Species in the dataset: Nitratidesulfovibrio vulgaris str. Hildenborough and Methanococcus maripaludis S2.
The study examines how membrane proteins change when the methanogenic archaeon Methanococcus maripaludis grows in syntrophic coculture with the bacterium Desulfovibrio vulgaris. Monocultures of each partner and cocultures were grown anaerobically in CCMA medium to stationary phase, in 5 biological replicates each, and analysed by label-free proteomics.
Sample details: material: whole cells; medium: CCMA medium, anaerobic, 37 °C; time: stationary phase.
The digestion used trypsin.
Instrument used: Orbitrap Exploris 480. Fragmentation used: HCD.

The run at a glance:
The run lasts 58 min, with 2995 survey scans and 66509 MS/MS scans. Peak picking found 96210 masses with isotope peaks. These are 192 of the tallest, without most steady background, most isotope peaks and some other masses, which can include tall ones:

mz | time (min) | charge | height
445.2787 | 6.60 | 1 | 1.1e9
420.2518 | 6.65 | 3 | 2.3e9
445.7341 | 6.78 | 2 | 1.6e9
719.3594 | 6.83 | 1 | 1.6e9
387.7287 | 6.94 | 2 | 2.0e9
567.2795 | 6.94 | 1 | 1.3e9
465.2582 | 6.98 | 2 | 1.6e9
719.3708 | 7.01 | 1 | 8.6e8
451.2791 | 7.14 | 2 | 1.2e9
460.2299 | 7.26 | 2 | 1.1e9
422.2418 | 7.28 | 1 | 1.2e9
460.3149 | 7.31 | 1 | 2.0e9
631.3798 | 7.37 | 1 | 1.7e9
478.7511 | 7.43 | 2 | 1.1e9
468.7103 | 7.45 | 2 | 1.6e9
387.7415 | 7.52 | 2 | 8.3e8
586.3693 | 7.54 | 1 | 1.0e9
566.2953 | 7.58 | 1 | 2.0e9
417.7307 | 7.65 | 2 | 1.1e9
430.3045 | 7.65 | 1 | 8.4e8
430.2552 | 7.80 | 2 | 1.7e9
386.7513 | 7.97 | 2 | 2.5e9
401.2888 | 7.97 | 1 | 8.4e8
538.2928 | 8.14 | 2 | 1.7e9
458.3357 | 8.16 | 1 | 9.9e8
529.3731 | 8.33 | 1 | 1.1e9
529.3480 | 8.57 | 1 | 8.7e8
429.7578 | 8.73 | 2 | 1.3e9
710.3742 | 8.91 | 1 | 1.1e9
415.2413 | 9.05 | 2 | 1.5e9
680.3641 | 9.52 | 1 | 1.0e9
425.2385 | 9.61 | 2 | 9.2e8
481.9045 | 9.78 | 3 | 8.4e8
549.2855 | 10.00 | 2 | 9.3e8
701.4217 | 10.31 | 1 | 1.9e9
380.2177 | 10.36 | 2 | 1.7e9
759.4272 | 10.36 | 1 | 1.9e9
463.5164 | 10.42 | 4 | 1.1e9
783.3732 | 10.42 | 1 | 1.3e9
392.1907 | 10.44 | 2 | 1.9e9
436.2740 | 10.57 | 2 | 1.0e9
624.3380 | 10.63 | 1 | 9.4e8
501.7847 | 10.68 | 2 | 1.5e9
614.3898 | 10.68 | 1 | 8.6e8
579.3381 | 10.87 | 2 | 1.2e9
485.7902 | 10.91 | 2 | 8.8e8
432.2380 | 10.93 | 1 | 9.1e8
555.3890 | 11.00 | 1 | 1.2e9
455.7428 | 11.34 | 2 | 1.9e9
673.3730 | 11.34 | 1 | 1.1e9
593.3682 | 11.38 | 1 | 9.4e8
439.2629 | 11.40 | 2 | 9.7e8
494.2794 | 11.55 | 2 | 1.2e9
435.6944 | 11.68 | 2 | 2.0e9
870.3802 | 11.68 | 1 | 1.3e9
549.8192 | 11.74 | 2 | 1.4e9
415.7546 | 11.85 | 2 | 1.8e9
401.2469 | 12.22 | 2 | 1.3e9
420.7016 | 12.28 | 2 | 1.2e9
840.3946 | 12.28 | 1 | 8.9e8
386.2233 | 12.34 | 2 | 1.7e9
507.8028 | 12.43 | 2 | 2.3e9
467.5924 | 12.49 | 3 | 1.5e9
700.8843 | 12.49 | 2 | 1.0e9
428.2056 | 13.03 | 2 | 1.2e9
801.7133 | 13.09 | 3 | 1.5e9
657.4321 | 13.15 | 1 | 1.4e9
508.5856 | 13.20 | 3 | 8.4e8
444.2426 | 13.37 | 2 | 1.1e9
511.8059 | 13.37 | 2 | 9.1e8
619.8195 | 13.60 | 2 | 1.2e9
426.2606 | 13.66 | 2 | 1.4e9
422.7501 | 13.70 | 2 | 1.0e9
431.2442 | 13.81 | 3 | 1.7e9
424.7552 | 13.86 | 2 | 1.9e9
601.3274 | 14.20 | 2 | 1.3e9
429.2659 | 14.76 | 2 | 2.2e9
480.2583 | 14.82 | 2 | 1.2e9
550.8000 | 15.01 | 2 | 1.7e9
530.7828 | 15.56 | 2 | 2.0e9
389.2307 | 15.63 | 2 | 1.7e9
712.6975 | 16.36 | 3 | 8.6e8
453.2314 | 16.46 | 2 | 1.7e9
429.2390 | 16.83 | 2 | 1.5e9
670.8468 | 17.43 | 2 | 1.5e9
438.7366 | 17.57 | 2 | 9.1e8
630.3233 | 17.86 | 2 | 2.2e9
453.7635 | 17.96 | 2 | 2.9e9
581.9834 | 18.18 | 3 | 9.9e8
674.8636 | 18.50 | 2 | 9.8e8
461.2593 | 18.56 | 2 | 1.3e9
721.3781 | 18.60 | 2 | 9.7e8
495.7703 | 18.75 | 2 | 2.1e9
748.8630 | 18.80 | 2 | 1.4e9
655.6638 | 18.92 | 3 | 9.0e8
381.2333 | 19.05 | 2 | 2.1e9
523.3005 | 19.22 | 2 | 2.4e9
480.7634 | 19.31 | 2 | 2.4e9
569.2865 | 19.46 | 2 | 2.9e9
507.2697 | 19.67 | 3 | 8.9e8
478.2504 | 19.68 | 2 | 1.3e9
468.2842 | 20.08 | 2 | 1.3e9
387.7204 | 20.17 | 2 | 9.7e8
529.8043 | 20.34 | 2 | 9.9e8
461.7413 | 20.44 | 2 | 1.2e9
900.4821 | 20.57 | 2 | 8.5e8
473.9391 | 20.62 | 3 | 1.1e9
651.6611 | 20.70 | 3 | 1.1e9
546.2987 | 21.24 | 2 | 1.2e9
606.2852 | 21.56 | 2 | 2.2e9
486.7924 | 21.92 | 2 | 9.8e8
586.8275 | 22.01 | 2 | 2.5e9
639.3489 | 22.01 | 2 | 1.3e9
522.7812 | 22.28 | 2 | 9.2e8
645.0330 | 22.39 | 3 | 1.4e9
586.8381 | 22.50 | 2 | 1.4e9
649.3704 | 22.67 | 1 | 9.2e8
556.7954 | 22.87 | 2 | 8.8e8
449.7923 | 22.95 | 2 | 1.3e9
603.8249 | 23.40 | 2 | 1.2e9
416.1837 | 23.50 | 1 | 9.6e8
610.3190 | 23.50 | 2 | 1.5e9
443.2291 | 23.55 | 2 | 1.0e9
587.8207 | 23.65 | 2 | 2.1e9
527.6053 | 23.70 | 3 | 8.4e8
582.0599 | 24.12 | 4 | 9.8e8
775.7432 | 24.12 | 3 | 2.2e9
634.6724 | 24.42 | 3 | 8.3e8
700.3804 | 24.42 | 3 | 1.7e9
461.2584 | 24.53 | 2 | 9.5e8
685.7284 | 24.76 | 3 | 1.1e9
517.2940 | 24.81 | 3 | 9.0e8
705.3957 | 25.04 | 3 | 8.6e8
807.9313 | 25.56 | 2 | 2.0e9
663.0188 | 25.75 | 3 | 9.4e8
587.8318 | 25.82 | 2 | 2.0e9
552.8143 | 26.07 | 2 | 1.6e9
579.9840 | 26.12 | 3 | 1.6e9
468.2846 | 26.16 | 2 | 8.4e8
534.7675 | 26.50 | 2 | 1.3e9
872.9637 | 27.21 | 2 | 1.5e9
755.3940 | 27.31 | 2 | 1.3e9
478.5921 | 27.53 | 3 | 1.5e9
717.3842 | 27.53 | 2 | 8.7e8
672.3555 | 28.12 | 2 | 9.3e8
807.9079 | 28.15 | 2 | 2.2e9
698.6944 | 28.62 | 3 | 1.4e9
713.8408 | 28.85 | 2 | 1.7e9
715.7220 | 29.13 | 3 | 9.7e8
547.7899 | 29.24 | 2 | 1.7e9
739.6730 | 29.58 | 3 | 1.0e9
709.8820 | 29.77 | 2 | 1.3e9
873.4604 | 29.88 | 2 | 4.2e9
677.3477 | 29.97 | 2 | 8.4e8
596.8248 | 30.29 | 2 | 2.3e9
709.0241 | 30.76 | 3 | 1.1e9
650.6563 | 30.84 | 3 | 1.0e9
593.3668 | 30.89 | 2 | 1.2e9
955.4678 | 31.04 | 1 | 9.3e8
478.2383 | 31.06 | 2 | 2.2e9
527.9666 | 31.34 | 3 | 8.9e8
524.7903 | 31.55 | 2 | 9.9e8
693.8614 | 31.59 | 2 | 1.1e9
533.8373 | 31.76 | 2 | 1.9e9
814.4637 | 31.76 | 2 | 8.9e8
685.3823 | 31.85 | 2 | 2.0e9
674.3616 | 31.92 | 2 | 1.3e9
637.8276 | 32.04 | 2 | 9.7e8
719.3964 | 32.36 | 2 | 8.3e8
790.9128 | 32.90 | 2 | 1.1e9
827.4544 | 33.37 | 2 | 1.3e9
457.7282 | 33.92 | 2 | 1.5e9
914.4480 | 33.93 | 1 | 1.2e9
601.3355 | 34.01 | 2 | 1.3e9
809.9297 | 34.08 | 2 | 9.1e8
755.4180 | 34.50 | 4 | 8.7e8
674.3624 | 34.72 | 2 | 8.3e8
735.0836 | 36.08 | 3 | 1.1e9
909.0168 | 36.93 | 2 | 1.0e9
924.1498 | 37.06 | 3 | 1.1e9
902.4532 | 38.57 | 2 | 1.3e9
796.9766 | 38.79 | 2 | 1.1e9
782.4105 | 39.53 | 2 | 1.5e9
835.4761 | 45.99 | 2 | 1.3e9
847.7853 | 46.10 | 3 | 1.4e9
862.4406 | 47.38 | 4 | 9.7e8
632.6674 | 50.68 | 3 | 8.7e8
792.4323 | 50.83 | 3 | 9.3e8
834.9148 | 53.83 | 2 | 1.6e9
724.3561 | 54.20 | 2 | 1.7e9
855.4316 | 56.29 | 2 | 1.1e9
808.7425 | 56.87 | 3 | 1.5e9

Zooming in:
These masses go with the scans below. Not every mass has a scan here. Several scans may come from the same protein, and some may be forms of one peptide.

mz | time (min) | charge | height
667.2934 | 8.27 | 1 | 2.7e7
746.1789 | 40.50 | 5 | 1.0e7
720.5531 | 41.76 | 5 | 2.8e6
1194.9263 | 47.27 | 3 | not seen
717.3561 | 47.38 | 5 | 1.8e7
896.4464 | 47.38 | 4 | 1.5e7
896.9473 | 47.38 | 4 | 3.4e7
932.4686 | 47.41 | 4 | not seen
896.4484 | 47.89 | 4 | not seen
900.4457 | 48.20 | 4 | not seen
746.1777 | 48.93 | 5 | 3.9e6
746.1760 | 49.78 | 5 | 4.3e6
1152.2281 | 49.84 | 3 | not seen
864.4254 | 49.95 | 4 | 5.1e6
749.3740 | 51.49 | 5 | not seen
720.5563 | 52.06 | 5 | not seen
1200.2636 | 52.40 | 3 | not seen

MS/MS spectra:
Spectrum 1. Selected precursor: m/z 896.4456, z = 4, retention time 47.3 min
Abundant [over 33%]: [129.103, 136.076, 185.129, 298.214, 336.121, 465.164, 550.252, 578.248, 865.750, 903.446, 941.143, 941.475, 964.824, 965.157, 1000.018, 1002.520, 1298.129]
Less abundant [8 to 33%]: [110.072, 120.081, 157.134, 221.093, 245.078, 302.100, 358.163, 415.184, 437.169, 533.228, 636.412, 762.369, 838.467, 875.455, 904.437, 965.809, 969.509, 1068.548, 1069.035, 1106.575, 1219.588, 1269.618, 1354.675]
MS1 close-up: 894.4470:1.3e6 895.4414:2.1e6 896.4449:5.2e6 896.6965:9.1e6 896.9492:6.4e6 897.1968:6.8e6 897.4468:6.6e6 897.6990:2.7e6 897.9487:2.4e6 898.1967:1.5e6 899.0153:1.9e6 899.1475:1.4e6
Peptide: YGDEILALLGTADDHPVLHEMWHMSDLFTKK
Match confidence: confident, 99%
Protein: Pyruvate:ferredoxin oxidoreductase (poR, Q726T1, Nitratidesulfovibrio vulgaris)
Fragment matches: {"636.412": "y5+", "838.467": "y7+", "969.509": "y8+", "1106.575": "y9+", "1000.018": "y16++", "1068.548": "y17++", "1269.618": "y21++", "1298.129": "y22++", "865.750": "y22+++", "1354.675": "y23++", "903.446": "y23+++", "941.143": "y24+++", "964.824": "y25+++", "1002.520": "y26+++", "221.093": "b2+", "336.121": "b3+", "465.164": "b4+", "578.248": "b5+", "762.369": "b7+", "875.455": "b8+", "129.103": "y1-H2O+", "437.169": "a4+", "550.252": "a5+", "157.134": "internal LA-CO", "185.129": "internal LA", "245.078": "internal DE", "298.214": "internal ILA", "302.100": "internal GDE", "358.163": "internal DEI", "415.184": "internal GDEI", "110.072": "imm. H", "120.081": "imm. F", "136.076": "imm. Y", "941.475": "y24+++ iso1", "965.157": "y25+++ iso1"}

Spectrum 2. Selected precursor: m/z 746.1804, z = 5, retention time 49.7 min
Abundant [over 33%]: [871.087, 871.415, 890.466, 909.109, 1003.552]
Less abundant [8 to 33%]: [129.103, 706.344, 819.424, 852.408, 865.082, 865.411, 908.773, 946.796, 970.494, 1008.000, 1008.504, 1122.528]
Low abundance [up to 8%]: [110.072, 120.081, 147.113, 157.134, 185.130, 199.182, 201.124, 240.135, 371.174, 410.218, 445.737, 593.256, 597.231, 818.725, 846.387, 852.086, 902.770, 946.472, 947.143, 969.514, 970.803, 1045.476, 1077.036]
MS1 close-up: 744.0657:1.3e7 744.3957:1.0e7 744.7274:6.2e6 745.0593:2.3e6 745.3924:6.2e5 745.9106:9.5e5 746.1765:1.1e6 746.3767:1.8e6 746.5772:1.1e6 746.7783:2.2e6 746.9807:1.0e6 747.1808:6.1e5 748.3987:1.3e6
Peptide: KYGDEILALLGTADDHPVLHEM(ox)WHMSDLFTKK
Match confidence: leaning, 80%
Lower-ranked matches: KYGDEILALLGTADDHPVLHEMWHM(ox)SDLFTKK (doubtful, 5%)
The peaks do not settle the modification site.
Protein: Pyruvate:ferredoxin oxidoreductase (poR, Q726T1, Nitratidesulfovibrio vulgaris)
Fragment matches for the leading candidate: {"147.113": "y1+", "969.514": "y8+", "1008.000": "y16++", "871.087": "y22+++", "908.773": "y23+++", "946.472": "y24+++", "593.256": "b5+", "706.344": "b6+", "819.424": "b7+", "410.218": "b7++", "890.466": "b8+", "445.737": "b8++", "1003.552": "b9+", "129.103": "y1-H2O+", "110.072": "imm. H", "120.081": "imm. F", "871.415": "y22+++ iso1", "909.109": "y23+++ iso1", "1008.504": "y16++ iso1"}

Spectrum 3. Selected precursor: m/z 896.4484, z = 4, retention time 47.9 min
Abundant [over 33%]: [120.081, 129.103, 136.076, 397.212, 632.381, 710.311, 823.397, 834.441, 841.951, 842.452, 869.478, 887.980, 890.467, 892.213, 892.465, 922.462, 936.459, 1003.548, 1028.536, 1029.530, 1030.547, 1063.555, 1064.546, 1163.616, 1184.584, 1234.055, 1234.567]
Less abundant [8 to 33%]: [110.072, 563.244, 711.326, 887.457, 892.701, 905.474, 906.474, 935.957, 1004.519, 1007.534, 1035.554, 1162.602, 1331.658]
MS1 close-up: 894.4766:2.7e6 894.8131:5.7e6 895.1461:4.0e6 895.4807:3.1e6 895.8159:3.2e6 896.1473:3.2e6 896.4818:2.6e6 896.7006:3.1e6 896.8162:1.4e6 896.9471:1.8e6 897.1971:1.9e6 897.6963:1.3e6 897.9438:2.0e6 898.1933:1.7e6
Peptide: KYGDEILALLGTADDHPVLHEMWHMSDLFTK
Match confidence: tentative, 60%
Lower-ranked matches: KEYKHPAGLMDVLSIPEMDETYLVLFDESGR (doubtful, 15%)
The fragments do not clearly separate these candidates.
Protein: Pyruvate:ferredoxin oxidoreductase (poR, Q726T1, Nitratidesulfovibrio vulgaris), if the peptide is right
Fragment matches for the leading candidate: {"935.957": "y15++", "1234.055": "y21++", "890.467": "b8+", "1003.548": "b9+", "129.103": "y1-H2O+", "823.397": "y7-H2O+", "110.072": "imm. H", "120.081": "imm. F", "136.076": "imm. Y", "936.459": "y15++ iso1", "1234.567": "y21++ iso1"}

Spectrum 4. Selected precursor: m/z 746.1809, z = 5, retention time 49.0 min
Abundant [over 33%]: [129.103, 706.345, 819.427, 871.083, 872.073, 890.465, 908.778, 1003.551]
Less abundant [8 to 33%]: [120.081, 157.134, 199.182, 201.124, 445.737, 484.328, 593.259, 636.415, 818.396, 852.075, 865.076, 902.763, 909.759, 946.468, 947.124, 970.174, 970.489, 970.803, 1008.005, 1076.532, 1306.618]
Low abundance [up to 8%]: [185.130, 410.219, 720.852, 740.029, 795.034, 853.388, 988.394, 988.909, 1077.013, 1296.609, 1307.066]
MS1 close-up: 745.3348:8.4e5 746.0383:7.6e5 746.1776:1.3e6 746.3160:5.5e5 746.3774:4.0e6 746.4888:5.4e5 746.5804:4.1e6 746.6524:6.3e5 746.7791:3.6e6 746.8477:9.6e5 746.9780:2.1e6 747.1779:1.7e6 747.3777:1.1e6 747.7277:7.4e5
Peptide: KYGDEILALLGTADDHPVLHEMWHM(ox)SDLFTKK
Match confidence: tentative, 50%
Lower-ranked matches: KYGDEILALLGTADDHPVLHEM(ox)WHMSDLFTKK (tentative, 40%)
The peaks do not settle the modification site.
Protein: Pyruvate:ferredoxin oxidoreductase (poR, Q726T1, Nitratidesulfovibrio vulgaris)
Fragment matches for the leading candidate: {"636.415": "y5+", "853.388": "y13++", "1008.005": "y16++", "1076.532": "y17++", "818.396": "y20+++", "852.075": "y21+++", "871.083": "y22+++", "908.778": "y23+++", "946.468": "y24+++", "593.259": "b5+", "706.345": "b6+", "819.427": "b7+", "410.219": "b7++", "890.465": "b8+", "445.737": "b8++", "1003.551": "b9+", "129.103": "y1-H2O+", "157.134": "internal LA-CO", "185.130": "internal LA", "120.081": "imm. F"}

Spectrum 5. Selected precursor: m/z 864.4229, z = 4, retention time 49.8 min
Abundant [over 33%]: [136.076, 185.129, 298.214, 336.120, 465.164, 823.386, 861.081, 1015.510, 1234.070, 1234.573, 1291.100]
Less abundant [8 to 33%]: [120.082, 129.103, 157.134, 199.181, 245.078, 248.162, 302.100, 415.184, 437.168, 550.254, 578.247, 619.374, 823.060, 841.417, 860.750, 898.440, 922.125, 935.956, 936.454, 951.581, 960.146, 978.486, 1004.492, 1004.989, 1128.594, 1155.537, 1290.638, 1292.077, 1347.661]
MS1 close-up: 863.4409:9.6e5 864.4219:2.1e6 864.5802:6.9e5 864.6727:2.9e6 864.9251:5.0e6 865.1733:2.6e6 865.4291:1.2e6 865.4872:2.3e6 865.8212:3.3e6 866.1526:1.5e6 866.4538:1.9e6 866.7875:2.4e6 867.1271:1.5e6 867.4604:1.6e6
Compared with scan 1, this peptide measures about 128.09 Da lighter. Shared peaks include that scan's b3+, b4+ and b5+. Moved by the same mass, divided by the ion's charge: scan 1's y8+ to 841.417 (y7+ here), y9+ to 978.486 (y8+ here), y16++ to 935.956 (y15++ here), y17++ to 1004.492 (y16++ here), y22++ to 1234.070 (y21++ here).
Peptide: YGDEILALLGTADDHPVLHEMWHMSDLFTK
Match confidence: fairly confident, 90%
Protein: Pyruvate:ferredoxin oxidoreductase (poR, Q726T1, Nitratidesulfovibrio vulgaris)
Fragment matches: {"248.162": "y2+", "841.417": "y7+", "978.486": "y8+", "935.956": "y15++", "1004.492": "y16++", "1234.070": "y21++", "823.060": "y21+++", "860.750": "y22+++", "898.440": "y23+++", "922.125": "y24+++", "336.120": "b3+", "465.164": "b4+", "578.247": "b5+", "129.103": "y1-H2O+", "1128.594": "b11-H2O+", "437.168": "a4+", "550.254": "a5+", "157.134": "internal LA-CO", "185.129": "internal LA", "245.078": "internal DE", "298.214": "internal ILA", "302.100": "internal GDE", "415.184": "internal GDEI", "120.082": "imm. F", "136.076": "imm. Y", "861.081": "y22+++ iso1", "936.454": "y15++ iso1", "1004.989": "y16++ iso1", "1234.573": "y21++ iso1"}

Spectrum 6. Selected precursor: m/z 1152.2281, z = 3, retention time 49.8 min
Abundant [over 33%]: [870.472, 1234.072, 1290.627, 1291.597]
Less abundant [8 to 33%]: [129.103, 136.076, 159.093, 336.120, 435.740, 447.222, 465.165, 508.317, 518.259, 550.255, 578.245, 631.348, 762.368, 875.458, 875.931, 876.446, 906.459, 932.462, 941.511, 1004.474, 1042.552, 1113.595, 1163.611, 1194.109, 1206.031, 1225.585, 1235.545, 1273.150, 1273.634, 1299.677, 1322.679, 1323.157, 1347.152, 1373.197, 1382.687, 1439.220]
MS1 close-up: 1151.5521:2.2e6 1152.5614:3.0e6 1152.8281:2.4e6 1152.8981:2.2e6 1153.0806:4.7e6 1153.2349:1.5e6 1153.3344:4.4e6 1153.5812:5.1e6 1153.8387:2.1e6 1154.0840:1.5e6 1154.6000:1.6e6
The same neutral mass as scan 5, in a different charge state and at about the same time. Recurring here: scan 5's b3+, b4+, b5+, y16++ and y21++.
Peptide: YGDEILALLGTADDHPVLHEMWHMSDLFTK
Match confidence: fairly confident, 90%
Protein: Pyruvate:ferredoxin oxidoreductase (poR, Q726T1, Nitratidesulfovibrio vulgaris)
Fragment matches: {"508.317": "y4+", "1004.474": "y16++", "1234.072": "y21++", "1290.627": "y22++", "1347.152": "y23++", "1382.687": "y24++", "1439.220": "y25++", "336.120": "b3+", "465.165": "b4+", "578.245": "b5+", "762.368": "b7+", "875.458": "b8+", "129.103": "y1-H2O+", "550.255": "a5+", "136.076": "imm. Y", "159.093": "imm. W"}

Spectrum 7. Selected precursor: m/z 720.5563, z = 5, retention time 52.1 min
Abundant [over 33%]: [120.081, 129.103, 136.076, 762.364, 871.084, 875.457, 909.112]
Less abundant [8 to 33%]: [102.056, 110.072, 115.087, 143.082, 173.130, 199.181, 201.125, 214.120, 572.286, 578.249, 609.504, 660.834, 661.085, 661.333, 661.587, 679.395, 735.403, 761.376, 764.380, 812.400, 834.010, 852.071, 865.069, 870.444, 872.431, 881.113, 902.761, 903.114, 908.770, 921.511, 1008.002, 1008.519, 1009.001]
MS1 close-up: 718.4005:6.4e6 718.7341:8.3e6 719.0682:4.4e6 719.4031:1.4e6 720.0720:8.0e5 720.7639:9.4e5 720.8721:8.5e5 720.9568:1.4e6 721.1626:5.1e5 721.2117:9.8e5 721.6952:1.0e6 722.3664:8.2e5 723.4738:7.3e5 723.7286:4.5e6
Peptide: YGDEILALLGTADDHPVLHEMWHM(ox)SDLFTKK
Match confidence: doubtful, 35%
Lower-ranked matches: YGDEILALLGTADDHPVLHEM(ox)WHMSDLFTKK (doubtful, 25%)
The peaks do not settle the modification site.
Protein: Pyruvate:ferredoxin oxidoreductase (poR, Q726T1, Nitratidesulfovibrio vulgaris), if the peptide is right
Fragment matches for the leading candidate: {"1008.002": "y16++", "852.071": "y21+++", "871.084": "y22+++", "908.770": "y23+++", "578.249": "b5+", "762.364": "b7+", "875.457": "b8+", "764.380": "b21+++", "129.103": "y1-H2O+", "921.511": "y8-CH4SO+", "102.056": "imm. E", "110.072": "imm. H", "120.081": "imm. F", "136.076": "imm. Y", "909.112": "y23+++ iso1"}

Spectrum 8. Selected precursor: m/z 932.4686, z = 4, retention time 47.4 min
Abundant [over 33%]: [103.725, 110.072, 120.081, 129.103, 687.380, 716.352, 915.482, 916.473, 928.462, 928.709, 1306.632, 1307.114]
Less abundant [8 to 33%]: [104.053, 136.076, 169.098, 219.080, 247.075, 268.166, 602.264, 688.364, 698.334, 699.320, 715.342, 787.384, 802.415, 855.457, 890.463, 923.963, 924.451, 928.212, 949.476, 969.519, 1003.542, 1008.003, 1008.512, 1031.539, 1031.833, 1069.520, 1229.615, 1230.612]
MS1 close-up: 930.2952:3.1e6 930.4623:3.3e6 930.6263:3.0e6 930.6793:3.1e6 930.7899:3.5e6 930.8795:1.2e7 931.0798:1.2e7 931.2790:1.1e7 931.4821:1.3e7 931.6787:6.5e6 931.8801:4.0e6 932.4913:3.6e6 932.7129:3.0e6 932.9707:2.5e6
Peptide: KYGDEILALLGTADDHPVLHEM(ox)WHMSDLFTKK
Match confidence: tentative, 50%
Lower-ranked matches: KYGDEILALLGTADDHPVLHEMWHM(ox)SDLFTKK (doubtful, 10%)
The peaks do not settle the modification site.
Protein: Pyruvate:ferredoxin oxidoreductase (poR, Q726T1, Nitratidesulfovibrio vulgaris), if the peptide is right
Fragment matches for the leading candidate: {"969.519": "y8+", "1008.003": "y16++", "890.463": "b8+", "1003.542": "b9+", "129.103": "y1-H2O+", "928.212": "prec-NH3++++", "104.053": "imm. M", "110.072": "imm. H", "120.081": "imm. F", "136.076": "imm. Y", "928.462": "prec-NH3++++ iso1", "928.709": "prec-NH3++++ iso2", "1008.512": "y16++ iso1"}

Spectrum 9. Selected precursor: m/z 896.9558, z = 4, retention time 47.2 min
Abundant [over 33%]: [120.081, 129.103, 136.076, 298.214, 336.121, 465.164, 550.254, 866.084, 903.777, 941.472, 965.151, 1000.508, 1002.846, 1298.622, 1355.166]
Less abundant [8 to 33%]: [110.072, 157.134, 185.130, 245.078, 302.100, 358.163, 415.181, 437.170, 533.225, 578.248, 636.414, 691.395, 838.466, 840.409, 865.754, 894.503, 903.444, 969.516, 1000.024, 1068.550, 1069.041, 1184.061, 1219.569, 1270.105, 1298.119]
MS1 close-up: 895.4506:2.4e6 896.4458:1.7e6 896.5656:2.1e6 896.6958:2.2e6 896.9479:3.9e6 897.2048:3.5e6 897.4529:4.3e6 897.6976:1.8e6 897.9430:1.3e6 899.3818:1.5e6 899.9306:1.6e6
Peptide: YGDEILALLGTADDHPVLHEMWHMSDLFTKK via the M+2 peak
Match confidence: fairly confident, 90%
Protein: Pyruvate:ferredoxin oxidoreductase (poR, Q726T1, Nitratidesulfovibrio vulgaris)
Fragment matches: {"636.414": "y5+", "838.466": "y7+", "969.516": "y8+", "1000.024": "y16++", "1068.550": "y17++", "1298.119": "y22++", "865.754": "y22+++", "903.444": "y23+++", "336.121": "b3+", "465.164": "b4+", "578.248": "b5+", "129.103": "y1-H2O+", "1298.622": "b23-H2O++", "437.170": "a4+", "550.254": "a5+", "298.214": "internal ILA", "302.100": "internal GDE", "358.163": "internal DEI", "110.072": "imm. H", "120.081": "imm. F", "136.076": "imm. Y", "866.084": "y22+++ iso1", "903.777": "y23+++ iso1"}

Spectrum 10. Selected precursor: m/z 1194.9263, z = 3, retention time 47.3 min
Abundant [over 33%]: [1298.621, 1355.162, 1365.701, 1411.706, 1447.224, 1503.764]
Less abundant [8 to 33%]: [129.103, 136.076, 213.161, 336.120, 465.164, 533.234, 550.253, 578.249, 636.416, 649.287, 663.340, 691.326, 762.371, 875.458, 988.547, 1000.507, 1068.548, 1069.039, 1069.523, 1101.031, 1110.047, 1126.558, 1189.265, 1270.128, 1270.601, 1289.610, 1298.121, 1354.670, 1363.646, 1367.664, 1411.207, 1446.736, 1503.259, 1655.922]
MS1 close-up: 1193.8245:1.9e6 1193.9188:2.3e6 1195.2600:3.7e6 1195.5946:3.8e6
Same neutral mass as scan 1, at another charge and at about the same time. Recurring here: scan 1's b4+, b5+, b7+, b8+, y5+, y17++, y22++ and y23++.
Peptide: YGDEILALLGTADDHPVLHEMWHMSDLFTKK
Match confidence: fairly confident, 90%
Protein: Pyruvate:ferredoxin oxidoreductase (poR, Q726T1, Nitratidesulfovibrio vulgaris)
Fragment matches: {"636.416": "y5+", "1068.548": "y17++", "1298.121": "y22++", "1354.670": "y23++", "1411.207": "y24++", "1446.736": "y25++", "1503.259": "y26++", "336.120": "b3+", "465.164": "b4+", "578.249": "b5+", "691.326": "b6+", "762.371": "b7+", "875.458": "b8+", "988.547": "b9+", "129.103": "y1-H2O+", "1289.610": "y22-NH3++", "1298.621": "b23-H2O++", "550.253": "a5+", "663.340": "a6+", "1189.265": "prec-NH3+++", "213.161": "internal VL", "136.076": "imm. Y", "1355.162": "y23++ iso1"}

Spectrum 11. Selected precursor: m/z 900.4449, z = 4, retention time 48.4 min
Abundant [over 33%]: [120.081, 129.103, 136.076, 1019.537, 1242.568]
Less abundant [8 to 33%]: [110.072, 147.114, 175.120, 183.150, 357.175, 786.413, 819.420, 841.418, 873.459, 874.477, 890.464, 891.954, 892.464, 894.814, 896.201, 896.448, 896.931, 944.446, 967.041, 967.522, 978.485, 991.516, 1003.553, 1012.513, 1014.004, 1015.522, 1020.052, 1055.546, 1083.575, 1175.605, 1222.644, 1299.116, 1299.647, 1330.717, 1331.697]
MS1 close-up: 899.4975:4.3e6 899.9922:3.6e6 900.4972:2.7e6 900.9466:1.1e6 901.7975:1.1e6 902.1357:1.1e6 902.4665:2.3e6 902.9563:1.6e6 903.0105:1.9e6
Peptide: KYGDEILALLGTADDHPVLHEM(ox)WHMSDLFTK
Match confidence: tentative, 60%
Protein: Pyruvate:ferredoxin oxidoreductase (poR, Q726T1, Nitratidesulfovibrio vulgaris), if the peptide is right
Fragment matches: {"147.114": "y1+", "841.418": "y7+", "978.485": "y8+", "819.420": "b7+", "890.464": "b8+", "1003.553": "b9+", "129.103": "y1-H2O+", "896.448": "b17-H2O++", "896.201": "prec-NH3++++", "110.072": "imm. H", "120.081": "imm. F", "136.076": "imm. Y"}

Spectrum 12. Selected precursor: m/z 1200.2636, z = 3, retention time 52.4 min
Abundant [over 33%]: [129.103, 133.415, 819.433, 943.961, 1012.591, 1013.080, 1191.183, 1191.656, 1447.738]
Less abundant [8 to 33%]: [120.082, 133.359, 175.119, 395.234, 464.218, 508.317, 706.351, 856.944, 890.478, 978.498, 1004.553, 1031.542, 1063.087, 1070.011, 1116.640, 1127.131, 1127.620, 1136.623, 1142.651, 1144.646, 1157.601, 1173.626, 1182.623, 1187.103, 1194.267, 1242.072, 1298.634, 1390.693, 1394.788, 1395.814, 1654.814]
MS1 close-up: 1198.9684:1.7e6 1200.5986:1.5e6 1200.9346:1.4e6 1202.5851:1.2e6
Peptide: KYGDEILALLGTADDHPVLHEM(ox)WHMSDLFTK
Match confidence: leaning, 80%
Lower-ranked matches: KYGDEILALLGTADDHPVLHEMWHM(ox)SDLFTK (doubtful, 10%)
The peaks do not settle the modification site.
Protein: Pyruvate:ferredoxin oxidoreductase (poR, Q726T1, Nitratidesulfovibrio vulgaris)
Fragment matches for the leading candidate: {"395.234": "y3+", "508.317": "y4+", "978.498": "y8+", "943.961": "y15++", "1070.011": "y17++", "1242.072": "y21++", "1298.634": "y22++", "1390.693": "y24++", "464.218": "b4+", "706.351": "b6+", "819.433": "b7+", "890.478": "b8+", "1116.640": "b10+", "856.944": "b16++", "129.103": "y1-H2O+", "1194.267": "prec-H2O+++", "120.082": "imm. F"}

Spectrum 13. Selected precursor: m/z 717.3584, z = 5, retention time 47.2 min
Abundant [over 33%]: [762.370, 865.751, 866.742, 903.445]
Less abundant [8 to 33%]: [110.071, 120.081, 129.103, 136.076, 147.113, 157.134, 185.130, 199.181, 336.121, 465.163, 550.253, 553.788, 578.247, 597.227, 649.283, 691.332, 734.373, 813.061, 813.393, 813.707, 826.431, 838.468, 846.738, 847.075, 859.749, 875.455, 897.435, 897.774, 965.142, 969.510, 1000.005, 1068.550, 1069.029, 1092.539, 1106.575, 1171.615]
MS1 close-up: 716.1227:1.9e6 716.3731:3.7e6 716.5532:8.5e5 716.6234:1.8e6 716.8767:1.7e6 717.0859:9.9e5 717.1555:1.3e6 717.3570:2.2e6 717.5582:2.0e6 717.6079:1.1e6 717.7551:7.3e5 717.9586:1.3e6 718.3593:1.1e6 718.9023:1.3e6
Same neutral mass as scan 10, at another charge and at about the same time. Recurring here: that scan's b3+, b4+, b5+, b6+, b7+ and b8+.
Peptide: YGDEILALLGTADDHPVLHEMWHMSDLFTKK
Match confidence: confident, 99%
Protein: Pyruvate:ferredoxin oxidoreductase (poR, Q726T1, Nitratidesulfovibrio vulgaris)
Fragment matches: {"147.113": "y1+", "838.468": "y7+", "969.510": "y8+", "1106.575": "y9+", "553.788": "y9++", "1000.005": "y16++", "813.061": "y20+++", "846.738": "y21+++", "865.751": "y22+++", "903.445": "y23+++", "336.121": "b3+", "465.163": "b4+", "578.247": "b5+", "691.332": "b6+", "762.370": "b7+", "875.455": "b8+", "129.103": "y1-H2O+", "550.253": "a5+", "734.373": "a7+", "157.134": "internal LA-CO", "185.130": "internal LA", "110.071": "imm. H", "120.081": "imm. F", "136.076": "imm. Y", "813.393": "y20+++ iso1", "847.075": "y21+++ iso1"}

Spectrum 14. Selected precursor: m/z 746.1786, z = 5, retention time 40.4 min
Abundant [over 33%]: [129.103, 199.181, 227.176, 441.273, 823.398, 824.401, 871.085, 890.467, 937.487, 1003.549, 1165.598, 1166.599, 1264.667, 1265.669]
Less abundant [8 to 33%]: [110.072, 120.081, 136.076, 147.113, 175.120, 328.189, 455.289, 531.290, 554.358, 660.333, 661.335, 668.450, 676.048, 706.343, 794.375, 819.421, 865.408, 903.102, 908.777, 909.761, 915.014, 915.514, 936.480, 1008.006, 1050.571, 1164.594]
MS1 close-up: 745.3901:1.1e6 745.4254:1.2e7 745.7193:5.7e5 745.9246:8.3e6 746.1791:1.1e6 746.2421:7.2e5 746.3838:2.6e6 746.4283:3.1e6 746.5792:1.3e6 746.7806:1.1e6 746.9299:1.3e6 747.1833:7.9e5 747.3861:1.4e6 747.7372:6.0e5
Peptide: KYGDEILALLGTADDHPVLHEMWHM(ox)SDLFTKK
Match confidence: doubtful, 35%
Lower-ranked matches: KYGDEILALLGTADDHPVLHEM(ox)WHMSDLFTKK (doubtful, 25%)
The peaks do not settle the modification site.
Protein: Pyruvate:ferredoxin oxidoreductase (poR, Q726T1, Nitratidesulfovibrio vulgaris), if the peptide is right
Fragment matches for the leading candidate: {"147.113": "y1+", "1008.006": "y16++", "871.085": "y22+++", "908.777": "y23+++", "706.343": "b6+", "819.421": "b7+", "890.467": "b8+", "1003.549": "b9+", "129.103": "y1-H2O+", "110.072": "imm. H", "120.081": "imm. F", "136.076": "imm. Y"}
Another precursor seems to contribute: LIVDLIYEGGLER (2+, m/z 745.42): y1+ 175.120, b2+ 227.176, b4+ 441.273, y5+ 531.290, b5+ 554.358, y6+ 660.333, y7+ 823.398, y8+ 936.480, y10+ 1164.594

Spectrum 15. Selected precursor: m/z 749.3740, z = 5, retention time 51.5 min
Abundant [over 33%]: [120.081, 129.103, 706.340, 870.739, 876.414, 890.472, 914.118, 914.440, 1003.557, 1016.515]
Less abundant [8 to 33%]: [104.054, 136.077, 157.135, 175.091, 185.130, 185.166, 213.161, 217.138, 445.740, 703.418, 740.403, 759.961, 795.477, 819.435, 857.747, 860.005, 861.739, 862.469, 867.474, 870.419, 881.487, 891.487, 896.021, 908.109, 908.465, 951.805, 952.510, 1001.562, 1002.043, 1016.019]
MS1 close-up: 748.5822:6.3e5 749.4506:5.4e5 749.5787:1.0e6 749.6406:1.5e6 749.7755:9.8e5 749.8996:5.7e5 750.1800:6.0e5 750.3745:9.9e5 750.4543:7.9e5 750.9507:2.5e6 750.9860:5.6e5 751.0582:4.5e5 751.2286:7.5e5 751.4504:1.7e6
Peptide: KYGDEILALLGTADDHPVLHEM(ox)WHM(ox)SDLFTKK
Match confidence: tentative, 60%
Protein: Pyruvate:ferredoxin oxidoreductase (poR, Q726T1, Nitratidesulfovibrio vulgaris), if the peptide is right
Fragment matches: {"876.414": "y22+++", "914.118": "y23+++", "951.805": "y24+++", "819.435": "b7+", "890.472": "b8+", "445.740": "b8++", "1003.557": "b9+", "129.103": "y1-H2O+", "104.054": "imm. M", "120.081": "imm. F", "136.077": "imm. Y"}

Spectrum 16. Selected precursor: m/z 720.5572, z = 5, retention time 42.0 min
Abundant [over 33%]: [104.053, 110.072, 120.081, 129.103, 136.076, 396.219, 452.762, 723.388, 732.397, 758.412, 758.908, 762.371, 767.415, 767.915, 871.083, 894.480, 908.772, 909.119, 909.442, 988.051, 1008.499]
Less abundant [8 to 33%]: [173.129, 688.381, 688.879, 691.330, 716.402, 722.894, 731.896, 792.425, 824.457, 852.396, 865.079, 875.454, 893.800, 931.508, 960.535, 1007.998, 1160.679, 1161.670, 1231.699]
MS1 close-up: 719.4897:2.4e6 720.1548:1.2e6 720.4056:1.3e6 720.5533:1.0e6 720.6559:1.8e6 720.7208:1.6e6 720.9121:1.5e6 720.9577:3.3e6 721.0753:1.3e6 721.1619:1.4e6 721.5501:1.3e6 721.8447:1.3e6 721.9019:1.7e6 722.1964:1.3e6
Peptide: YGDEILALLGTADDHPVLHEMWHM(ox)SDLFTKK
Match confidence: doubtful, 35%
Lower-ranked matches: YGDEILALLGTADDHPVLHEM(ox)WHMSDLFTKK (doubtful, 25%)
The peaks do not settle the modification site.
Protein: Pyruvate:ferredoxin oxidoreductase (poR, Q726T1, Nitratidesulfovibrio vulgaris), if the peptide is right
Fragment matches for the leading candidate: {"1007.998": "y16++", "871.083": "y22+++", "908.772": "y23+++", "691.330": "b6+", "762.371": "b7+", "875.454": "b8+", "129.103": "y1-H2O+", "104.053": "imm. M", "110.072": "imm. H", "120.081": "imm. F", "136.076": "imm. Y", "1008.499": "y16++ iso1"}

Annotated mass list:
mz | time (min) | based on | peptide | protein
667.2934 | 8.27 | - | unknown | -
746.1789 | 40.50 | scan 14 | KYGDEILALLGTADDHPVLHEMWHM(ox)SDLFTKK (only a guess) | poR, if the peptide is right
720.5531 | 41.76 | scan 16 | YGDEILALLGTADDHPVLHEMWHM(ox)SDLFTKK (only a guess) | poR, if the peptide is right
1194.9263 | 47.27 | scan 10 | YGDEILALLGTADDHPVLHEMWHMSDLFTKK | poR
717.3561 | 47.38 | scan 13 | YGDEILALLGTADDHPVLHEMWHMSDLFTKK | poR
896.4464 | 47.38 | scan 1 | YGDEILALLGTADDHPVLHEMWHMSDLFTKK | poR
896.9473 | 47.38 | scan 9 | YGDEILALLGTADDHPVLHEMWHMSDLFTKK via the M+2 peak | poR
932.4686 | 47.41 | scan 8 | KYGDEILALLGTADDHPVLHEM(ox)WHMSDLFTKK (only a guess) | poR, if the peptide is right
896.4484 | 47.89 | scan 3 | KYGDEILALLGTADDHPVLHEMWHMSDLFTK (uncertain) | poR, if the peptide is right
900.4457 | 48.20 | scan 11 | KYGDEILALLGTADDHPVLHEM(ox)WHMSDLFTK (uncertain) | poR, if the peptide is right
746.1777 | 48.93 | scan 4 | KYGDEILALLGTADDHPVLHEMWHM(ox)SDLFTKK (site uncertain) | poR
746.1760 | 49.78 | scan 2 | KYGDEILALLGTADDHPVLHEM(ox)WHMSDLFTKK (site uncertain) | poR
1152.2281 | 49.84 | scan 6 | YGDEILALLGTADDHPVLHEMWHMSDLFTK | poR
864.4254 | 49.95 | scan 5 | YGDEILALLGTADDHPVLHEMWHMSDLFTK | poR
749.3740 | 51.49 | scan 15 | KYGDEILALLGTADDHPVLHEM(ox)WHM(ox)SDLFTKK (uncertain) | poR, if the peptide is right
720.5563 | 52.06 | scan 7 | YGDEILALLGTADDHPVLHEMWHM(ox)SDLFTKK (only a guess) | poR, if the peptide is right
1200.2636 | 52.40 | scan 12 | KYGDEILALLGTADDHPVLHEM(ox)WHMSDLFTK (site uncertain) | poR

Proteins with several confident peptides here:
- Scans 1, 2, 4, 5, 6, 9, 10, 12 and 13: 4 peptides of Pyruvate:ferredoxin oxidoreductase (poR, Q726T1, Nitratidesulfovibrio vulgaris). These scans cover residues 925-956 of its 1215 residues. Scans 3, 7, 8, 11, 14, 15 and 16 may belong here too.